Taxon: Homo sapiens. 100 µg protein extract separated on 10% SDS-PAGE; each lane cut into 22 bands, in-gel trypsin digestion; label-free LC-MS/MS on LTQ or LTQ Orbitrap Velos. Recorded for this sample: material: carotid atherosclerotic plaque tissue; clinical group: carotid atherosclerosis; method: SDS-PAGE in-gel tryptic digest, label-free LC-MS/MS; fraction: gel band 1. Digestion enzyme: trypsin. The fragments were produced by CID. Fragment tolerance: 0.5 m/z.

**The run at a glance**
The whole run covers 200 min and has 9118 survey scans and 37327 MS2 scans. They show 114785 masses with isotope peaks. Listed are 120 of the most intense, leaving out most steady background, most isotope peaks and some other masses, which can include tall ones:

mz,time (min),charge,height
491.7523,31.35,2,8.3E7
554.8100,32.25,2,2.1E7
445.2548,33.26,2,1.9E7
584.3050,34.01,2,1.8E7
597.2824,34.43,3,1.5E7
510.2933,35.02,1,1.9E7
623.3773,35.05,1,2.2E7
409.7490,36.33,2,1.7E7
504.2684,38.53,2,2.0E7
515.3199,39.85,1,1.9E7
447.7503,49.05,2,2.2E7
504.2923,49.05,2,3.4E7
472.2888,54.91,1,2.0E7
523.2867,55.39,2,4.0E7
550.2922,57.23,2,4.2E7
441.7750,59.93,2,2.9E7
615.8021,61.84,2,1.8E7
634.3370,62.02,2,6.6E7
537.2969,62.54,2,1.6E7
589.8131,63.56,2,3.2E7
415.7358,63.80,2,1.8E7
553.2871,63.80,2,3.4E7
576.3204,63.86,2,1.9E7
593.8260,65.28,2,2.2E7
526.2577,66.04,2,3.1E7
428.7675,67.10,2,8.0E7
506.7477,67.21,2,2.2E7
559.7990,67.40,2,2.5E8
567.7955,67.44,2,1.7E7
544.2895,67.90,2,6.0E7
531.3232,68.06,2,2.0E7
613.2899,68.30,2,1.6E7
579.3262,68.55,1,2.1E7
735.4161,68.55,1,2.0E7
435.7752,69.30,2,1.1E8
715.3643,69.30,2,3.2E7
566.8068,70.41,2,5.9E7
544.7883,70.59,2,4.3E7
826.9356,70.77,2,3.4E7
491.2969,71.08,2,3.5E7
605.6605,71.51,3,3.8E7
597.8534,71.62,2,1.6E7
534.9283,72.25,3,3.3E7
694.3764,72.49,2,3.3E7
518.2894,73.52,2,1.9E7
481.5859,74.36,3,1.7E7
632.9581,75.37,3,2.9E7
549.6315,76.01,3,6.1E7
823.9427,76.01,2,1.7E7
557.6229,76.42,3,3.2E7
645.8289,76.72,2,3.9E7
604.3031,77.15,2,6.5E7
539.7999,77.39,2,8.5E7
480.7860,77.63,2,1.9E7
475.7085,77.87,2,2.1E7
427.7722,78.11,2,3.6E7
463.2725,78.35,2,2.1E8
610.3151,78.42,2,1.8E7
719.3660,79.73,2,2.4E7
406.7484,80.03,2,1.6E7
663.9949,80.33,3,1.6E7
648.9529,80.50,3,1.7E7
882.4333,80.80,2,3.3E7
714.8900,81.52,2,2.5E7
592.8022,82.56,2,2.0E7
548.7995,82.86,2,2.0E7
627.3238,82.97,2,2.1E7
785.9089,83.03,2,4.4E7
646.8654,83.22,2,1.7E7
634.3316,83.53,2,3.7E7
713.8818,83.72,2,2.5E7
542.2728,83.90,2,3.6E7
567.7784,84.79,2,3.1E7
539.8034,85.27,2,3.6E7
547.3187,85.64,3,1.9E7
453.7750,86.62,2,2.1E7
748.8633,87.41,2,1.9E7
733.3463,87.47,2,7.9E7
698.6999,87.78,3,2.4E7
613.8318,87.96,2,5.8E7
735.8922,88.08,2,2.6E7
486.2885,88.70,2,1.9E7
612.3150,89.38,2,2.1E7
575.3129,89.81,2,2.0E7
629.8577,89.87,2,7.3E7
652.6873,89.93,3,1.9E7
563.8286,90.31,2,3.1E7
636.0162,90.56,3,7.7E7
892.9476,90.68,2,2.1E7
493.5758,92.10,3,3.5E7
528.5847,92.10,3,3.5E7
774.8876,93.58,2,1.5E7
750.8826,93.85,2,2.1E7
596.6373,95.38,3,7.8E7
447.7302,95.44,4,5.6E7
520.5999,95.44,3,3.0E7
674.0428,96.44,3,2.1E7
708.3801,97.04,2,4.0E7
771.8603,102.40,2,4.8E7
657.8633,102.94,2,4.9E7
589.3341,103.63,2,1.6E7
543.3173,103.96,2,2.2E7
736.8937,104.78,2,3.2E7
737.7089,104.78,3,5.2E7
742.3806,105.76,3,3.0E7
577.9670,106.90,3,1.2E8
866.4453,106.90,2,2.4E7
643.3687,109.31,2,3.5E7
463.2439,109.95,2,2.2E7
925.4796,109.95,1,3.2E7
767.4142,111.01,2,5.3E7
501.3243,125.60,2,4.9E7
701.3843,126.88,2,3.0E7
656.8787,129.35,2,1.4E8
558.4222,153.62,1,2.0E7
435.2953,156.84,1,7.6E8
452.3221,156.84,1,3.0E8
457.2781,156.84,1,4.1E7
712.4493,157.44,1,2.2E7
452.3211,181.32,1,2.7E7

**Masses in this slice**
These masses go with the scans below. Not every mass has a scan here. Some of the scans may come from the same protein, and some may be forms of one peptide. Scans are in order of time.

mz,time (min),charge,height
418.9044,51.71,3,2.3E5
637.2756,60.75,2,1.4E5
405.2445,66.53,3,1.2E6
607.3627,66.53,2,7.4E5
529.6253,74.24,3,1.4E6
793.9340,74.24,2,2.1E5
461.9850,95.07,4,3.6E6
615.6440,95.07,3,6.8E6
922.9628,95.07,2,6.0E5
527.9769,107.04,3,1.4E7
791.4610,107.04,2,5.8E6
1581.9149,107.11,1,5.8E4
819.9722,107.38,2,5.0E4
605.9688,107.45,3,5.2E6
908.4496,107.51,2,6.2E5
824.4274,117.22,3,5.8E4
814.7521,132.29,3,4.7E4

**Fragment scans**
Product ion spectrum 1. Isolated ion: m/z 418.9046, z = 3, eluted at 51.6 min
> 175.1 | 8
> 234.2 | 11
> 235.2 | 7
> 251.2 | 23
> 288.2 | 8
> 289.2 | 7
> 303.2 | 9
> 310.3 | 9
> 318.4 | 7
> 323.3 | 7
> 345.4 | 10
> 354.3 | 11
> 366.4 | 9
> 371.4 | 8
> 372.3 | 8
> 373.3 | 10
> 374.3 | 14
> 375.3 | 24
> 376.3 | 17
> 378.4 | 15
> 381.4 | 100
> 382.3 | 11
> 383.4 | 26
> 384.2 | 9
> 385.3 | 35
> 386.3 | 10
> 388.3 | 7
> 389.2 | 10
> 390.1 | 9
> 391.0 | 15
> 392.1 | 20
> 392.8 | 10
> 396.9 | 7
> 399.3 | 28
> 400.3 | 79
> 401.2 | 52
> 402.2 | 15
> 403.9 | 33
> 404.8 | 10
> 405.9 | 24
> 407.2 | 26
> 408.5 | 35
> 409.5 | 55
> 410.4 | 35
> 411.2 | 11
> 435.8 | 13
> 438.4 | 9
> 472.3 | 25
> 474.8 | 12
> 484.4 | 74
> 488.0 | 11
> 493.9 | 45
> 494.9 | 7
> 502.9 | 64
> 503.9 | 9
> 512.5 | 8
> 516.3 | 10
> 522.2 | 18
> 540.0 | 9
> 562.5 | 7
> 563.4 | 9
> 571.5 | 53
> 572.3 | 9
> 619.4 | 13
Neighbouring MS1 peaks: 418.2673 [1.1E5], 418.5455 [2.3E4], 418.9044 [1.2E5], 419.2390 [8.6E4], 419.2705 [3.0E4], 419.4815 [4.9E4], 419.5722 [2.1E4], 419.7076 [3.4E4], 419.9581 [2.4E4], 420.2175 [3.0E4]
Best candidate: IHE[+57.0215]KAFSPLR
ID confidence: possible, 50%
Alternatives: IHEK[+57.0215]AFSPLR (unlikely, 20%); none of these (unlikely, 30%)
Protein: Biglycan (BGN, P21810), if the peptide is right
Peak annotations (best match):
175.1 → y1
288.2 → y2
385.3 → y3
472.3 → y4
619.4 → y5
502.9 → y8(2+)
571.5 → y9(2+)
381.4 → y9(3+)
251.2 → b2
435.8 → b7(2+)
484.4 → b8(2+)
562.5 → y9-H2O(2+)
386.3 → y3 isotope

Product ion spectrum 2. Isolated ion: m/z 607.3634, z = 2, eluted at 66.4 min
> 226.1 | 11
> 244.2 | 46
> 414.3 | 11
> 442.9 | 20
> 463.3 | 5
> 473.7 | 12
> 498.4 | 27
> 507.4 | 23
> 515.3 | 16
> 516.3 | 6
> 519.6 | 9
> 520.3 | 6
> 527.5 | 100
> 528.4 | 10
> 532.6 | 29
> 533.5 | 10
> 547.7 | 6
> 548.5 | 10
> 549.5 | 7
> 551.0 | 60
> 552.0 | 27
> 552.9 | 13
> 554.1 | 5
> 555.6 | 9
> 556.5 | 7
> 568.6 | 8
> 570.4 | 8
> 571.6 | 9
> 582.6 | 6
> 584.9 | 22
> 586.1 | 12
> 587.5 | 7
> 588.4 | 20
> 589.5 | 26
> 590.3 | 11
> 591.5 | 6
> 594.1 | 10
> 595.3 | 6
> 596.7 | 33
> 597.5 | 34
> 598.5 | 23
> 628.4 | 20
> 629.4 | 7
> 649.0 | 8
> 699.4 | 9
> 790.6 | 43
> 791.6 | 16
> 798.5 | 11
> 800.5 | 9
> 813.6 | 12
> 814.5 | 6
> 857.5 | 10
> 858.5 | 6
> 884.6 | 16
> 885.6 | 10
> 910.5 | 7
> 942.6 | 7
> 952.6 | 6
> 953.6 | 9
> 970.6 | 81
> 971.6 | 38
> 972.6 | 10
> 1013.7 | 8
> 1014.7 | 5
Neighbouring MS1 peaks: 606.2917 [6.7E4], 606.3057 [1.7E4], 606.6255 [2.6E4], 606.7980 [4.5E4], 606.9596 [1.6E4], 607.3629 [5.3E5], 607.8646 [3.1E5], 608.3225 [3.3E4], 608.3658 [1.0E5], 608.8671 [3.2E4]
Best candidate: ISEAK[+57.0215]LTGIPK
ID confidence: probable, 90%
Protein: Biglycan (BGN, P21810)
Peak annotations:
244.2 → y2
414.3 → y4
515.3 → y5
628.4 → y6
813.6 → y7
884.6 → y8
442.9 → y8(2+)
1013.7 → y9
507.4 → y9(2+)
551.0 → y10(2+)
699.4 → b6
800.5 → b7
857.5 → b8
970.6 → b9
226.1 → y2-H2O
952.6 → b9-H2O
953.6 → b9-NH3
942.6 → a9
516.3 → y5 isotope
629.4 → y6 isotope
814.5 → y7 isotope
858.5 → b8 isotope
885.6 → y8 isotope
971.6 → b9 isotope
1014.7 → y9 isotope

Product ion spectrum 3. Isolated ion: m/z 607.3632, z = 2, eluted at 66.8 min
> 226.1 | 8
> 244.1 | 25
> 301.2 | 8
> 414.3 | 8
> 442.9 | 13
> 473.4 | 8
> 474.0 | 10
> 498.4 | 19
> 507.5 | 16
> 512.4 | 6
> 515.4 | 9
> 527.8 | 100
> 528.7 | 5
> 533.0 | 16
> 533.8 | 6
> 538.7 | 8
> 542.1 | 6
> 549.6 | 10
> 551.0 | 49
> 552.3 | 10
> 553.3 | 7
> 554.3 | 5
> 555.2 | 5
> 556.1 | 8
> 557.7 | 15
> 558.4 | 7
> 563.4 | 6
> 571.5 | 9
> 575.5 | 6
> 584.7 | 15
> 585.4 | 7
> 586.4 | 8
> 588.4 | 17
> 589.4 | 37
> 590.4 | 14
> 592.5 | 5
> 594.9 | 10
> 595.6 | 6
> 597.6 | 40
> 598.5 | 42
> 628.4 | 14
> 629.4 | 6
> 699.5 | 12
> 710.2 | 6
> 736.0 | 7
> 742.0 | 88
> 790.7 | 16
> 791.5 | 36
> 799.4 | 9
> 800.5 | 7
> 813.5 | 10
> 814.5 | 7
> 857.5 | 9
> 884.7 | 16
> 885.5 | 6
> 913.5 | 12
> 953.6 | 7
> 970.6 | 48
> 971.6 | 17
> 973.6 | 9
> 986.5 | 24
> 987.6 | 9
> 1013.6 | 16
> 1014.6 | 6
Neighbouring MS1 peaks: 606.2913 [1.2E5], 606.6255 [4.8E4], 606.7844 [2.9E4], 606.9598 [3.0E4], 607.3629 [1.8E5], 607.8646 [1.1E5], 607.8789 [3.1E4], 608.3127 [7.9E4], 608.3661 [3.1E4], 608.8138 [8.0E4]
The same precursor as scan 2 and at about the same time. The peaks in common include scan 2's y5, y6, y7, y8, y8(2+), y9, y9(2+) and y10(2+).
Best candidate: ISEAK[+57.0215]LTGIPK
ID confidence: probable, 90%
Protein: Biglycan (BGN, P21810)
Peak annotations:
244.1 → y2
414.3 → y4
515.4 → y5
628.4 → y6
813.5 → y7
884.7 → y8
442.9 → y8(2+)
1013.6 → y9
507.5 → y9(2+)
551.0 → y10(2+)
586.4 → b5
699.5 → b6
800.5 → b7
857.5 → b8
970.6 → b9
226.1 → y2-H2O
953.6 → b9-NH3
558.4 → a5
598.5 → prec-H2O(2+)
629.4 → y6 isotope
885.5 → y8 isotope
971.6 → b9 isotope
1014.6 → y9 isotope

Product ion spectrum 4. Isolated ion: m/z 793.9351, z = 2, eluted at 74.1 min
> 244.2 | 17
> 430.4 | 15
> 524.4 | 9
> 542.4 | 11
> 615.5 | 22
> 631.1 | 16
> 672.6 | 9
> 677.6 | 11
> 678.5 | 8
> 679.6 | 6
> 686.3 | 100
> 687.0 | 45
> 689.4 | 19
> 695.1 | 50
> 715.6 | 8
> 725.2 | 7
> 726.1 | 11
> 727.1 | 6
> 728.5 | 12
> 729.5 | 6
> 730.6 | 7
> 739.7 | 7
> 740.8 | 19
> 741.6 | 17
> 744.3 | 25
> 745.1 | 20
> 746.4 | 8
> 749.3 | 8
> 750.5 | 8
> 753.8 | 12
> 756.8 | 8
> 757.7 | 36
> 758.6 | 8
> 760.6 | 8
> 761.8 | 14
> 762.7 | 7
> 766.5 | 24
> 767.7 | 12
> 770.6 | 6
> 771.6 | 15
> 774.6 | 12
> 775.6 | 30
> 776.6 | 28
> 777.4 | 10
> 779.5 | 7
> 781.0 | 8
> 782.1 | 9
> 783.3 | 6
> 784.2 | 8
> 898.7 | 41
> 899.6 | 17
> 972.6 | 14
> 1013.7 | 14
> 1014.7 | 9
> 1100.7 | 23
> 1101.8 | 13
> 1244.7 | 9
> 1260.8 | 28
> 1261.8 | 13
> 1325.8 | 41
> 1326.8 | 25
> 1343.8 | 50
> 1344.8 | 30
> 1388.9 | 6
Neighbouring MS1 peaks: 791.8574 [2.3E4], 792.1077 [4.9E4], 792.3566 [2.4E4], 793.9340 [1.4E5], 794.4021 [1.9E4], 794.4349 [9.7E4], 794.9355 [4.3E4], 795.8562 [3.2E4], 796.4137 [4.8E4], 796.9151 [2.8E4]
Best candidate: VVQC[+57.0215]SDLGLK[+57.0215]SVPK
ID confidence: probable, 90%
Protein: Biglycan (BGN, P21810)
Peak annotations:
244.2 → y2
430.4 → y4
615.5 → y5
728.5 → y6
898.7 → y8
1013.7 → y9
1100.7 → y10
1260.8 → y11
631.1 → y11(2+)
1388.9 → y12
695.1 → y12(2+)
689.4 → b6
972.6 → b9
1244.7 → b11
1343.8 → b12
672.6 → b12(2+)
1325.8 → b12-H2O
729.5 → y6 isotope
899.6 → y8 isotope
1014.7 → y9 isotope
1101.8 → y10 isotope
1261.8 → y11 isotope
1344.8 → b12 isotope

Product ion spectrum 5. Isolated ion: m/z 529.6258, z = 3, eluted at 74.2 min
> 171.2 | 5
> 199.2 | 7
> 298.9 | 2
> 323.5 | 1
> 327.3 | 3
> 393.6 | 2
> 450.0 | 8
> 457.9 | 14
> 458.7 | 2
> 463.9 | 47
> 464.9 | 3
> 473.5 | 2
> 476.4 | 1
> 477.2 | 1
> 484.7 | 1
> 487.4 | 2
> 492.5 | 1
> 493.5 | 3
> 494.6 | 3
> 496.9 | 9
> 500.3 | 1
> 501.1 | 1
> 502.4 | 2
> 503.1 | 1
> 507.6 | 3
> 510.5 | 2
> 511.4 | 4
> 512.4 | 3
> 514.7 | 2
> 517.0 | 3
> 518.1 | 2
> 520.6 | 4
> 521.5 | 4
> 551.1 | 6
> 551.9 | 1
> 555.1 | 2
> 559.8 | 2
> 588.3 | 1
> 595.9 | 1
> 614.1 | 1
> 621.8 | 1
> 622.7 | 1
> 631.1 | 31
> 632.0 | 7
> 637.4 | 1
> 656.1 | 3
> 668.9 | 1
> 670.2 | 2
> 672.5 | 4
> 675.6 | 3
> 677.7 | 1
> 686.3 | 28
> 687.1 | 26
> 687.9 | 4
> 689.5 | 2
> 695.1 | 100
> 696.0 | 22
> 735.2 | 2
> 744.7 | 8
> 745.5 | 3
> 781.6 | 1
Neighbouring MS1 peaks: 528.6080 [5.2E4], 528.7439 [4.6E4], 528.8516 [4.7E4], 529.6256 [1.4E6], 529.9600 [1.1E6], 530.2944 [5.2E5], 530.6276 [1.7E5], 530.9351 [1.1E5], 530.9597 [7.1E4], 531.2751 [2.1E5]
Best candidate: VVQC[+57.0215]SDLGLK[+57.0215]SVPK
ID confidence: possible, 45%
Alternatives: VVQC[+57.0215]SD[+57.0215]LGLKSVPK (unlikely, 20%); none of these (unlikely, 35%)
Protein: Biglycan (BGN, P21810), if the peptide is right
Peak annotations (best match):
450.0 → y8(2+)
631.1 → y11(2+)
695.1 → y12(2+)
463.9 → y12(3+)
744.7 → y13(2+)
496.9 → y13(3+)
199.2 → b2
327.3 → b3
171.2 → a2
457.9 → y12-H2O(3+) or y12-NH3(3+)
686.3 → y12-NH3(2+) or y12-H2O(2+)

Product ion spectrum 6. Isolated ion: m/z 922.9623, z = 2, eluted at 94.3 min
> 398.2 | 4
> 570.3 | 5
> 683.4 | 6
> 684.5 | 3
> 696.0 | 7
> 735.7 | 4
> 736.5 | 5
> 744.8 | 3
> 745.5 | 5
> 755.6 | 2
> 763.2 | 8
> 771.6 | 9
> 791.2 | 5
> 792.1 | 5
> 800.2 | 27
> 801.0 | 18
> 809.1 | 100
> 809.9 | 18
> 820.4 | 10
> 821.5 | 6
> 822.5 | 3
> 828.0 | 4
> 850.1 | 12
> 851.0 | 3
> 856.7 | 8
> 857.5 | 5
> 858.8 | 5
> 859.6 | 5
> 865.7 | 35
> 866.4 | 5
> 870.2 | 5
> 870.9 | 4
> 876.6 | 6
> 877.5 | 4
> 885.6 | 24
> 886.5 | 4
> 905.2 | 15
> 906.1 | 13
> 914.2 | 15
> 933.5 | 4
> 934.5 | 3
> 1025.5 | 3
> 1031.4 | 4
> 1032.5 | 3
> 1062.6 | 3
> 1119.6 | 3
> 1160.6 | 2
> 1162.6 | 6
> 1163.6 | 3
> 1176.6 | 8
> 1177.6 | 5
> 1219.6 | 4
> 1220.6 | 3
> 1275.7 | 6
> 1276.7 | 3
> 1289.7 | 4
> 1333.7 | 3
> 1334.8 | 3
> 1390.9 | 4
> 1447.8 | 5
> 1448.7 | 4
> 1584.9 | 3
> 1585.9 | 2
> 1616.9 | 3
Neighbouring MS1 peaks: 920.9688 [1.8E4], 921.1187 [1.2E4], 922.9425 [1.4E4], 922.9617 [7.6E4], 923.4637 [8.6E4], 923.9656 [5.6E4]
Best candidate: DLPETLNELHLD[+57.0215]HNK
ID confidence: likely, 75%
Alternatives: none of these (unlikely, 25%)
Protein: Biglycan (BGN, P21810), if the peptide is right
Peak annotations:
398.2 → y3
570.3 → y4
683.4 → y5
820.4 → y6
933.5 → y7
1062.6 → y8
1176.6 → y9
1289.7 → y10
696.0 → y11(2+)
1616.9 → y13
809.1 → y13(2+)
865.7 → y14(2+)
1025.5 → b9
1162.6 → b10
1275.7 → b11
1447.8 → b12
1584.9 → b13
850.1 → b14(2+)
800.2 → y13-H2O(2+)
856.7 → y14-H2O(2+)
914.2 → prec-H2O(2+)
684.5 → y5 isotope
821.5 → y6 isotope
1163.6 → b10 isotope
1177.6 → y9 isotope
1276.7 → b11 isotope
1448.7 → b12 isotope
1585.9 → b13 isotope

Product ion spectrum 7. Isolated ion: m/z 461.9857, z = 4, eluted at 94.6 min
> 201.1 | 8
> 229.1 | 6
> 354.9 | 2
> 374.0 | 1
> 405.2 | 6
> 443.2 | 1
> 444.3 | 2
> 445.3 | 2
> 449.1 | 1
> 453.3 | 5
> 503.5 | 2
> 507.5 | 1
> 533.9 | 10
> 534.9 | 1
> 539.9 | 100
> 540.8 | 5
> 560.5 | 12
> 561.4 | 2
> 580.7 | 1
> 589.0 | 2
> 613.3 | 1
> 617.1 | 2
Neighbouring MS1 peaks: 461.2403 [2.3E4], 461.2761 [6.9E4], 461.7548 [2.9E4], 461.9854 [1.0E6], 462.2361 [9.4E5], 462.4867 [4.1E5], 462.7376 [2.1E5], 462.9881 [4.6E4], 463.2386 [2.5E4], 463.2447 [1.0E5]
Best candidate: DLPE[+57.0215]TLNELHLDHNK
ID confidence: unlikely, 20%
Alternatives: D[+57.0215]LPETLNELHLDHNK (unlikely, 5%); none of these (likely, 75%)
Protein: Biglycan (BGN, P21810), if the peptide is right
Peak annotations (best match):
560.5 → y9(2+)
445.3 → y11(3+)
539.9 → y13(3+)
229.1 → b2
201.1 → a2

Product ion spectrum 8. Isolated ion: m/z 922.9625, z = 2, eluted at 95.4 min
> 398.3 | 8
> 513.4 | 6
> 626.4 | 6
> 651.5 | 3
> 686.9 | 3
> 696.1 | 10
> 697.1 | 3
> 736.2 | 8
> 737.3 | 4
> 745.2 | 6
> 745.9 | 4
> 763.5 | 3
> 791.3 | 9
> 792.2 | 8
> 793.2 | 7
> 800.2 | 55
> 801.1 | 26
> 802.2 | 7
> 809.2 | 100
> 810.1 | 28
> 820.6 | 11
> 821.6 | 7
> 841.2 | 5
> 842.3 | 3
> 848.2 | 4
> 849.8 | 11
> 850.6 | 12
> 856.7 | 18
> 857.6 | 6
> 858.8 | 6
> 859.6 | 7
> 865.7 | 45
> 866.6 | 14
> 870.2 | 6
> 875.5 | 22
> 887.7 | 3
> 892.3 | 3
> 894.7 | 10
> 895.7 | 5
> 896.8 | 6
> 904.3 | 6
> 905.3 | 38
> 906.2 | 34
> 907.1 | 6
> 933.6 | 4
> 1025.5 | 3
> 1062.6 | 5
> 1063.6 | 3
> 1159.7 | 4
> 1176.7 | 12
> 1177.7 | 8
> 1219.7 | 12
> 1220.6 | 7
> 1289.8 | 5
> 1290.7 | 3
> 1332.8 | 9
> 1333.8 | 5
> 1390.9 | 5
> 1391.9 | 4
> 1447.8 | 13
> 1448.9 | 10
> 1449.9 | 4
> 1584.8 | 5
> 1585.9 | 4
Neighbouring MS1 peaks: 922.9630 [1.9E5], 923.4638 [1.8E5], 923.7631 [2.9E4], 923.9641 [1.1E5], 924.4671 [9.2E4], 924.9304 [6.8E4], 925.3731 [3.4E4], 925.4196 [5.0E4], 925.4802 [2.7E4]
Best candidate: DLPETLNELH[+57.0215]LDHNK
ID confidence: probable, 90%
Protein: Biglycan (BGN, P21810)
Peak annotations:
398.3 → y3
513.4 → y4
626.4 → y5
820.6 → y6
933.6 → y7
1062.6 → y8
1176.7 → y9
1289.8 → y10
1390.9 → y11
696.1 → y11(2+)
809.2 → y13(2+)
865.7 → y14(2+)
1025.5 → b9
1219.7 → b10
1332.8 → b11
1447.8 → b12
1584.8 → b13
1159.7 → y9-NH3
800.2 → y13-H2O(2+)
856.7 → y14-H2O(2+)
651.5 → b6-H2O
821.6 → y6 isotope
1063.6 → y8 isotope
1177.7 → y9 isotope
1220.6 → b10 isotope
1290.7 → y10 isotope
1333.8 → b11 isotope
1391.9 → y11 isotope
1448.9 → b12 isotope
1585.9 → b13 isotope

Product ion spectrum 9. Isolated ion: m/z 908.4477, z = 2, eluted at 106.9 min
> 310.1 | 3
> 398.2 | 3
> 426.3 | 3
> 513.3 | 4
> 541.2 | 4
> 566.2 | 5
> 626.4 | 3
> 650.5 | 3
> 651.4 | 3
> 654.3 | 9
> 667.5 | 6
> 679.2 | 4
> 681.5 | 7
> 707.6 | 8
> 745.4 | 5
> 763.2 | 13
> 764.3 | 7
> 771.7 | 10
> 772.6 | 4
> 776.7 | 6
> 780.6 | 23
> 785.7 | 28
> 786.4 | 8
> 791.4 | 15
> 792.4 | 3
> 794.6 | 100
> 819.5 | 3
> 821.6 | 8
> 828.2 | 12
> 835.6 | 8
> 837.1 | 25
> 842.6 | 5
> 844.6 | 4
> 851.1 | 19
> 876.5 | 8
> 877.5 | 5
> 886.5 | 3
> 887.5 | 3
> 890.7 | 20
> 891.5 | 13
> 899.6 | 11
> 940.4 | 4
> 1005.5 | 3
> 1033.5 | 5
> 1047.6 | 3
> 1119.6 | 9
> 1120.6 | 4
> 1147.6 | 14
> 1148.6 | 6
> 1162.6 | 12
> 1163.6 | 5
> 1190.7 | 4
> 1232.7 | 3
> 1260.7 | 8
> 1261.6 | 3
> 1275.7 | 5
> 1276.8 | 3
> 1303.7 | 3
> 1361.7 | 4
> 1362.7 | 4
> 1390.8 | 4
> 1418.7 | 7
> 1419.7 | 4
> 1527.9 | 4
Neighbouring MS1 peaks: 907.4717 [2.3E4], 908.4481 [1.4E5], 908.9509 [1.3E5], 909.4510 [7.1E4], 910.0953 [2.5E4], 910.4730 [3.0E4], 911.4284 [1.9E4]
Against scan 8, this peptide measures about 29.03 Da lighter. The peaks in common include scan 8's y3, y4 and y5. Shifted by that mass: that scan's b10 to 1190.7, b11 to 1303.7, b12 to 1418.7.
Best candidate: [+27.9949]-DLPETLNELHLDHNK
ID confidence: likely, 65%
Alternatives: DLPET[+27.9949]LNELHLDHNK (unlikely, 20%); none of these (unlikely, 15%)
Protein: Biglycan (BGN, P21810)
Peak annotations (best match):
398.2 → y3
513.3 → y4
626.4 → y5
763.2 → y6
876.5 → y7
1005.5 → y8
1119.6 → y9
1232.7 → y10
667.5 → y11(2+)
780.6 → y13(2+)
837.1 → y14(2+)
940.4 → b8
1190.7 → b10
1303.7 → b11
1418.7 → b12
745.4 → y6-H2O
771.7 → y13-H2O(2+)
828.2 → y14-H2O(2+)
566.2 → b5-H2O
679.2 → b6-H2O
794.6 → b7-NH3
1162.6 → a10
1275.7 → a11
1390.8 → a12
899.6 → prec-H2O(2+)
764.3 → y6 isotope
877.5 → y7 isotope
1120.6 → y9 isotope
1419.7 → b12 isotope

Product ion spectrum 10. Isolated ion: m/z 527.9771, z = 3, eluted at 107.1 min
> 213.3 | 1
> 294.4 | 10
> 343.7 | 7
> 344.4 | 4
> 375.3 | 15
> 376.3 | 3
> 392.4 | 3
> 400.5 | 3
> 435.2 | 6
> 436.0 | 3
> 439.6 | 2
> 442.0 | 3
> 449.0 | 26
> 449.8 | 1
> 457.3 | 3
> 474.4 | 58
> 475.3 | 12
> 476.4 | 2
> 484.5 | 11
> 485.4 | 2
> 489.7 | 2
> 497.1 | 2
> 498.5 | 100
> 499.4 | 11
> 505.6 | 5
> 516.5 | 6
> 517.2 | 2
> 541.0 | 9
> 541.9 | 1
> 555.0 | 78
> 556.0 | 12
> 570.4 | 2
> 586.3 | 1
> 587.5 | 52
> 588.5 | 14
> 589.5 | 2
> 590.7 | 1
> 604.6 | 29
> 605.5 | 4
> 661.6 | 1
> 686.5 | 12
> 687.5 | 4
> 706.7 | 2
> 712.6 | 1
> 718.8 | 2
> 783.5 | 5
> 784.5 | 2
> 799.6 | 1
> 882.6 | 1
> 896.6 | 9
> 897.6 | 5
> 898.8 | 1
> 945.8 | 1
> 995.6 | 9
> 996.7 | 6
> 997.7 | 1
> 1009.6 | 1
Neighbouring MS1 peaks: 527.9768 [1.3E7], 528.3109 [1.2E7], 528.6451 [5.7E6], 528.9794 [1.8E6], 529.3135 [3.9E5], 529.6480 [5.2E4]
Best candidate: GLQHLYALVLVNNK
ID confidence: confident, 99%
Protein: Biglycan (BGN, P21810)
Peak annotations:
375.3 → y3
474.4 → y4
587.5 → y5
294.4 → y5(2+)
686.5 → y6
343.7 → y6(2+)
799.6 → y7
400.5 → y7(2+)
706.7 → y12(2+)
783.5 → b7
392.4 → b7(2+)
896.6 → b8
449.0 → b8(2+)
995.6 → b9
498.5 → b9(2+)
555.0 → b10(2+)
604.6 → b11(2+)
457.3 → y4-NH3
570.4 → y5-NH3
376.3 → y3 isotope
475.3 → y4 isotope
588.5 → y5 isotope
687.5 → y6 isotope
784.5 → b7 isotope
897.6 → b8 isotope
996.7 → b9 isotope

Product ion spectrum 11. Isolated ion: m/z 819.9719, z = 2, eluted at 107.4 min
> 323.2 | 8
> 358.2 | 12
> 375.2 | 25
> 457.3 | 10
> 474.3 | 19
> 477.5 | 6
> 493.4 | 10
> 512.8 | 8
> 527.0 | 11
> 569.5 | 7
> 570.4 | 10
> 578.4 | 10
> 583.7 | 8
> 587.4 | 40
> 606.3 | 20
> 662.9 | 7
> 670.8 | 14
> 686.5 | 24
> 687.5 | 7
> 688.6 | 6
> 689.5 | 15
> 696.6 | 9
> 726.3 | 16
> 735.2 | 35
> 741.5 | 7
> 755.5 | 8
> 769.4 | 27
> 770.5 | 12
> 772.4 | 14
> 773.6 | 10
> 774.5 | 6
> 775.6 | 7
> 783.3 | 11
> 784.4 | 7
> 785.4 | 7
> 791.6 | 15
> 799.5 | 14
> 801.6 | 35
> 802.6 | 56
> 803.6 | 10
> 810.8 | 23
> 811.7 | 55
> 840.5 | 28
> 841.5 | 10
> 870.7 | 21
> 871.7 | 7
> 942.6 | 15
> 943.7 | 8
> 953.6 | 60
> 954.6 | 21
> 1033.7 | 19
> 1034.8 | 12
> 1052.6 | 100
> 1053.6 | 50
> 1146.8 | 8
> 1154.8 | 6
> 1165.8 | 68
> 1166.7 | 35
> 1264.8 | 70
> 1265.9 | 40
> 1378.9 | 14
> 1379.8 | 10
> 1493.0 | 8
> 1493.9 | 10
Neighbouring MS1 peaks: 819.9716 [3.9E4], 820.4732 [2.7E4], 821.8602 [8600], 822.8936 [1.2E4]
Relative to scan 10, this peptide measures about 57.02 Da heavier. Recurring here: scan 10's y3, y4, y5, y6 and y7. Moved by the same mass, divided by the ion's charge: that scan's b7 to 840.5, b8 to 953.6, b8(2+) to 477.5, b9 to 1052.6, b9(2+) to 527.0.
Best candidate: GLQH[+57.0215]LYALVLVNNK
ID confidence: probable, 90%
Protein: Biglycan (BGN, P21810)
Peak annotations:
375.2 → y3
474.3 → y4
587.4 → y5
686.5 → y6
799.5 → y7
870.7 → y8
1033.7 → y9
1146.8 → y10
670.8 → y11(2+)
735.2 → y12(2+)
791.6 → y13(2+)
493.4 → b4
606.3 → b5
769.4 → b6
840.5 → b7
953.6 → b8
477.5 → b8(2+)
1052.6 → b9
527.0 → b9(2+)
1165.8 → b10
1264.8 → b11
1378.9 → b12
358.2 → y3-NH3
457.3 → y4-NH3
569.5 → y5-H2O
570.4 → y5-NH3
578.4 → a5
741.5 → a6
687.5 → y6 isotope
770.5 → b6 isotope
841.5 → b7 isotope
871.7 → y8 isotope
954.6 → b8 isotope
1034.8 → y9 isotope
1053.6 → b9 isotope
1166.7 → b10 isotope
1265.9 → b11 isotope
1379.8 → b12 isotope

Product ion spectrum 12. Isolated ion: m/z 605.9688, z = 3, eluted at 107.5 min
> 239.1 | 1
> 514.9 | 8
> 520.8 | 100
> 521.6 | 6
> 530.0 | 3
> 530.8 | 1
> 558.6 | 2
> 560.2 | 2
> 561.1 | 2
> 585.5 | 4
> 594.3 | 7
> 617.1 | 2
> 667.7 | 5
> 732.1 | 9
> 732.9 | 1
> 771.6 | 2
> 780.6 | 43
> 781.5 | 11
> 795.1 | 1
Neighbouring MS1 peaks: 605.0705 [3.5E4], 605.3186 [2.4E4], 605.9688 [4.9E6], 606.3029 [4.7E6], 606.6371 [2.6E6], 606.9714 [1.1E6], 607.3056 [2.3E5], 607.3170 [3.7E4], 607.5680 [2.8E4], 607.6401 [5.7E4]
Best candidate: [+27.9949]-DLPETLNELHLDHNK
ID confidence: unlikely, 35%
Alternatives: none of these (likely, 65%)
Protein: Biglycan (BGN, P21810), if the peptide is right
Peak annotations:
560.2 → y9(2+)
617.1 → y10(2+)
667.7 → y11(2+)
732.1 → y12(2+)
780.6 → y13(2+)
520.8 → y13(3+)
558.6 → y14(3+)
771.6 → y13-H2O(2+)

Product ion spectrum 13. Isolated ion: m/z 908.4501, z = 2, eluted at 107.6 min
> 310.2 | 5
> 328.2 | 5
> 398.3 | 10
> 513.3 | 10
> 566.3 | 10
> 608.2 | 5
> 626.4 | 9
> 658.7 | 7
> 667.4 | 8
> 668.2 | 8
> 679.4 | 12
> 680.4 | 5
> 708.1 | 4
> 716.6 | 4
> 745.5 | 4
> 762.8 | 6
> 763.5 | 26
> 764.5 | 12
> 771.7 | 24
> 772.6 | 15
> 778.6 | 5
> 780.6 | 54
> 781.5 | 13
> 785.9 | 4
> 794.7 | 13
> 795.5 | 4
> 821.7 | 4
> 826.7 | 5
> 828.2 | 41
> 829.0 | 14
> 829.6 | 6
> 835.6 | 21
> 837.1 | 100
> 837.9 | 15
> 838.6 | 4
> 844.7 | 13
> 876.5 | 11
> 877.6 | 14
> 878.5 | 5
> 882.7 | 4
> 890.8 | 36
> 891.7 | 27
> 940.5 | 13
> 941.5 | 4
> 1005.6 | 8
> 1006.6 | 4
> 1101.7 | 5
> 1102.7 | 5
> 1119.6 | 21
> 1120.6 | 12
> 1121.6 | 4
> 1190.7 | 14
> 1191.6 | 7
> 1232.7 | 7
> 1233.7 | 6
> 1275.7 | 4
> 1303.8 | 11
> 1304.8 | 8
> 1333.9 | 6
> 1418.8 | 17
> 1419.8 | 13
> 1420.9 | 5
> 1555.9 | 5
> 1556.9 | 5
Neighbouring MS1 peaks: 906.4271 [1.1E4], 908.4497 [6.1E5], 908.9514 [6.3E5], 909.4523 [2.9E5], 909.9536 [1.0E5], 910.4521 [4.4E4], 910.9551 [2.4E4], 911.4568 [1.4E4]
Relative to scan 8, the neutral mass is about 29.02 Da lighter. Recurring here: that scan's y3, y4 and y5. Moved by the same mass: scan 8's b10 to 1190.7, b11 to 1303.8, b12 to 1418.8, b13 to 1555.9.
Best candidate: [+27.9949]-DLPETLNELHLDHNK
ID confidence: probable, 85%
Alternatives: none of these (unlikely, 15%)
Protein: Biglycan (BGN, P21810)
Peak annotations:
398.3 → y3
513.3 → y4
626.4 → y5
763.5 → y6
876.5 → y7
1005.6 → y8
1119.6 → y9
1232.7 → y10
1333.9 → y11
667.4 → y11(2+)
780.6 → y13(2+)
837.1 → y14(2+)
940.5 → b8
1190.7 → b10
1303.8 → b11
1418.8 → b12
1555.9 → b13
835.6 → b14(2+)
745.5 → y6-H2O
1101.7 → y9-H2O
1102.7 → y9-NH3
828.2 → y14-H2O(2+)
566.3 → b5-H2O
679.4 → b6-H2O
1275.7 → a11
764.5 → y6 isotope
941.5 → b8 isotope
1006.6 → y8 isotope
1120.6 → y9 isotope
1191.6 → b10 isotope
1233.7 → y10 isotope
1304.8 → b11 isotope
1419.8 → b12 isotope
1556.9 → b13 isotope

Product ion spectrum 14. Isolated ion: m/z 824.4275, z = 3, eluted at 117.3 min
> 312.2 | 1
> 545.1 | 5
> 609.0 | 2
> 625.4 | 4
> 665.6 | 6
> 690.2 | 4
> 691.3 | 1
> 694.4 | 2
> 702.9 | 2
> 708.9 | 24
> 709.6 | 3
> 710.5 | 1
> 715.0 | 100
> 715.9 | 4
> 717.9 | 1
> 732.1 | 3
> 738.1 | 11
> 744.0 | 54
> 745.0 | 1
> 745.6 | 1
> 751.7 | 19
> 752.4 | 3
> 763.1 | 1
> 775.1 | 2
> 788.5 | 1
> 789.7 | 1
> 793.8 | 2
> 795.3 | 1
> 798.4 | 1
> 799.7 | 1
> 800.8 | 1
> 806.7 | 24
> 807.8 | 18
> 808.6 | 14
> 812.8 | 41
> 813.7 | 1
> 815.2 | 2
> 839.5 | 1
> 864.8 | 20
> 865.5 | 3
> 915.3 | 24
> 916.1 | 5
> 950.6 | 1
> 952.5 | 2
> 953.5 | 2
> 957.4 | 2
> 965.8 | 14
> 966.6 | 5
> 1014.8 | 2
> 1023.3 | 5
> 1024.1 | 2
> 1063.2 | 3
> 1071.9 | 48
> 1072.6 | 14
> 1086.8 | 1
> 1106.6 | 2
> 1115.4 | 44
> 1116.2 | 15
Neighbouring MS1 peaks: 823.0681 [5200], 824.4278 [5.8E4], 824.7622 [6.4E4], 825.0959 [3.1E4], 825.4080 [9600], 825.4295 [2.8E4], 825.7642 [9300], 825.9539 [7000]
Best candidate: EISPDTTLLD[+57.0215]LQNNDISELRK
ID confidence: likely, 65%
Alternatives: EISPDTTLLDLQNND[+57.0215]ISELRK (unlikely, 5%); none of these (unlikely, 30%)
Protein: Biglycan (BGN, P21810), if the peptide is right
Peak annotations (best match):
609.0 → y10(2+)
665.6 → y11(2+)
751.7 → y12(2+)
864.8 → y14(2+)
915.3 → y15(2+)
965.8 → y16(2+)
1023.3 → y17(2+)
1071.9 → y18(2+)
715.0 → y18(3+)
1115.4 → y19(2+)
744.0 → y19(3+)
806.7 → b14(2+)
708.9 → y18-H2O(3+)
625.4 → b6-H2O
952.5 → b9-H2O
738.1 → y19-H2O(3+) or y19-NH3(3+)
953.5 → b9-H2O isotope

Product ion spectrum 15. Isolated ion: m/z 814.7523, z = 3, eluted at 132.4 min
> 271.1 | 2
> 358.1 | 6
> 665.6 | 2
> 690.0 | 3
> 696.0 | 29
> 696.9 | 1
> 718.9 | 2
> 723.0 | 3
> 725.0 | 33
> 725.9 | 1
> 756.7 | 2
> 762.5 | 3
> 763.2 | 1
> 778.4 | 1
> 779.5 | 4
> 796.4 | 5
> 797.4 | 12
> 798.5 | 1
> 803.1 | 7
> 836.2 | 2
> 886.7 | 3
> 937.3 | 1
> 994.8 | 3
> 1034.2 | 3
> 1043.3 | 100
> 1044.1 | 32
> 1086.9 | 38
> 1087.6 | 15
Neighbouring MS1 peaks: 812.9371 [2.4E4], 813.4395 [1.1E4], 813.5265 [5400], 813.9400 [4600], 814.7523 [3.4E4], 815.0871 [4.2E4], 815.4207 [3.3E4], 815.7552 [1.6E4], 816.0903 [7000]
Best candidate: [+27.9949]-EISPDTTLLDLQNNDISELRK
ID confidence: possible, 40%
Alternatives: none of these (possible, 60%)
Protein: Biglycan (BGN, P21810), if the peptide is right
Peak annotations:
665.6 → y11(2+)
723.0 → y12(2+)
779.5 → y13(2+)
886.7 → y15(2+)
994.8 → y17(2+)
1043.3 → y18(2+)
696.0 → y18(3+)
1086.9 → y19(2+)
725.0 → y19(3+)
762.5 → y20(3+)
271.1 → b2
358.1 → b3
1034.2 → y18-H2O(2+)

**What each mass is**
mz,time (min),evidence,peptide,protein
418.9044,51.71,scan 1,IHE[+57.0215]KAFSPLR (uncertain),"BGN, if the peptide is right"
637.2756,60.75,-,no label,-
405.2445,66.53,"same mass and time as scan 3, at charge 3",ISEAK[+57.0215]LTGIPK,BGN
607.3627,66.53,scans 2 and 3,ISEAK[+57.0215]LTGIPK,BGN
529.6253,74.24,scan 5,VVQC[+57.0215]SDLGLK[+57.0215]SVPK (only a guess),"BGN, if the peptide is right"
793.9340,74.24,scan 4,VVQC[+57.0215]SDLGLK[+57.0215]SVPK,BGN
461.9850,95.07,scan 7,DLPE[+57.0215]TLNELHLDHNK (only a guess),"BGN, if the peptide is right"
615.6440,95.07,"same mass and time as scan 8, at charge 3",DLPETLNELH[+57.0215]LDHNK,BGN
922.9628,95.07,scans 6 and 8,DLPETLNELH[+57.0215]LDHNK,BGN
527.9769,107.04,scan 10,GLQHLYALVLVNNK,BGN
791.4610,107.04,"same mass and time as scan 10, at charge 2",GLQHLYALVLVNNK,BGN
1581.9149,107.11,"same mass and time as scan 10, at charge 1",GLQHLYALVLVNNK,BGN
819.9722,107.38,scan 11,GLQH[+57.0215]LYALVLVNNK,BGN
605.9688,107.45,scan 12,[+27.9949]-DLPETLNELHLDHNK (only a guess),"BGN, if the peptide is right"
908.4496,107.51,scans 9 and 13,[+27.9949]-DLPETLNELHLDHNK,BGN
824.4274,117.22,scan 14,EISPDTTLLD[+57.0215]LQNNDISELRK (uncertain),"BGN, if the peptide is right"
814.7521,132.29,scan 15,[+27.9949]-EISPDTTLLDLQNNDISELRK (only a guess),"BGN, if the peptide is right"

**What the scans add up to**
- Scans 2, 3, 4, 8, 9, 10, 11 and 13: 4 peptides of Biglycan (BGN, P21810). These scans cover residues 73-86, 112-125 and 215-240 of its 368 residues. Scans 1, 5, 6, 7, 12, 14 and 15 may belong here too.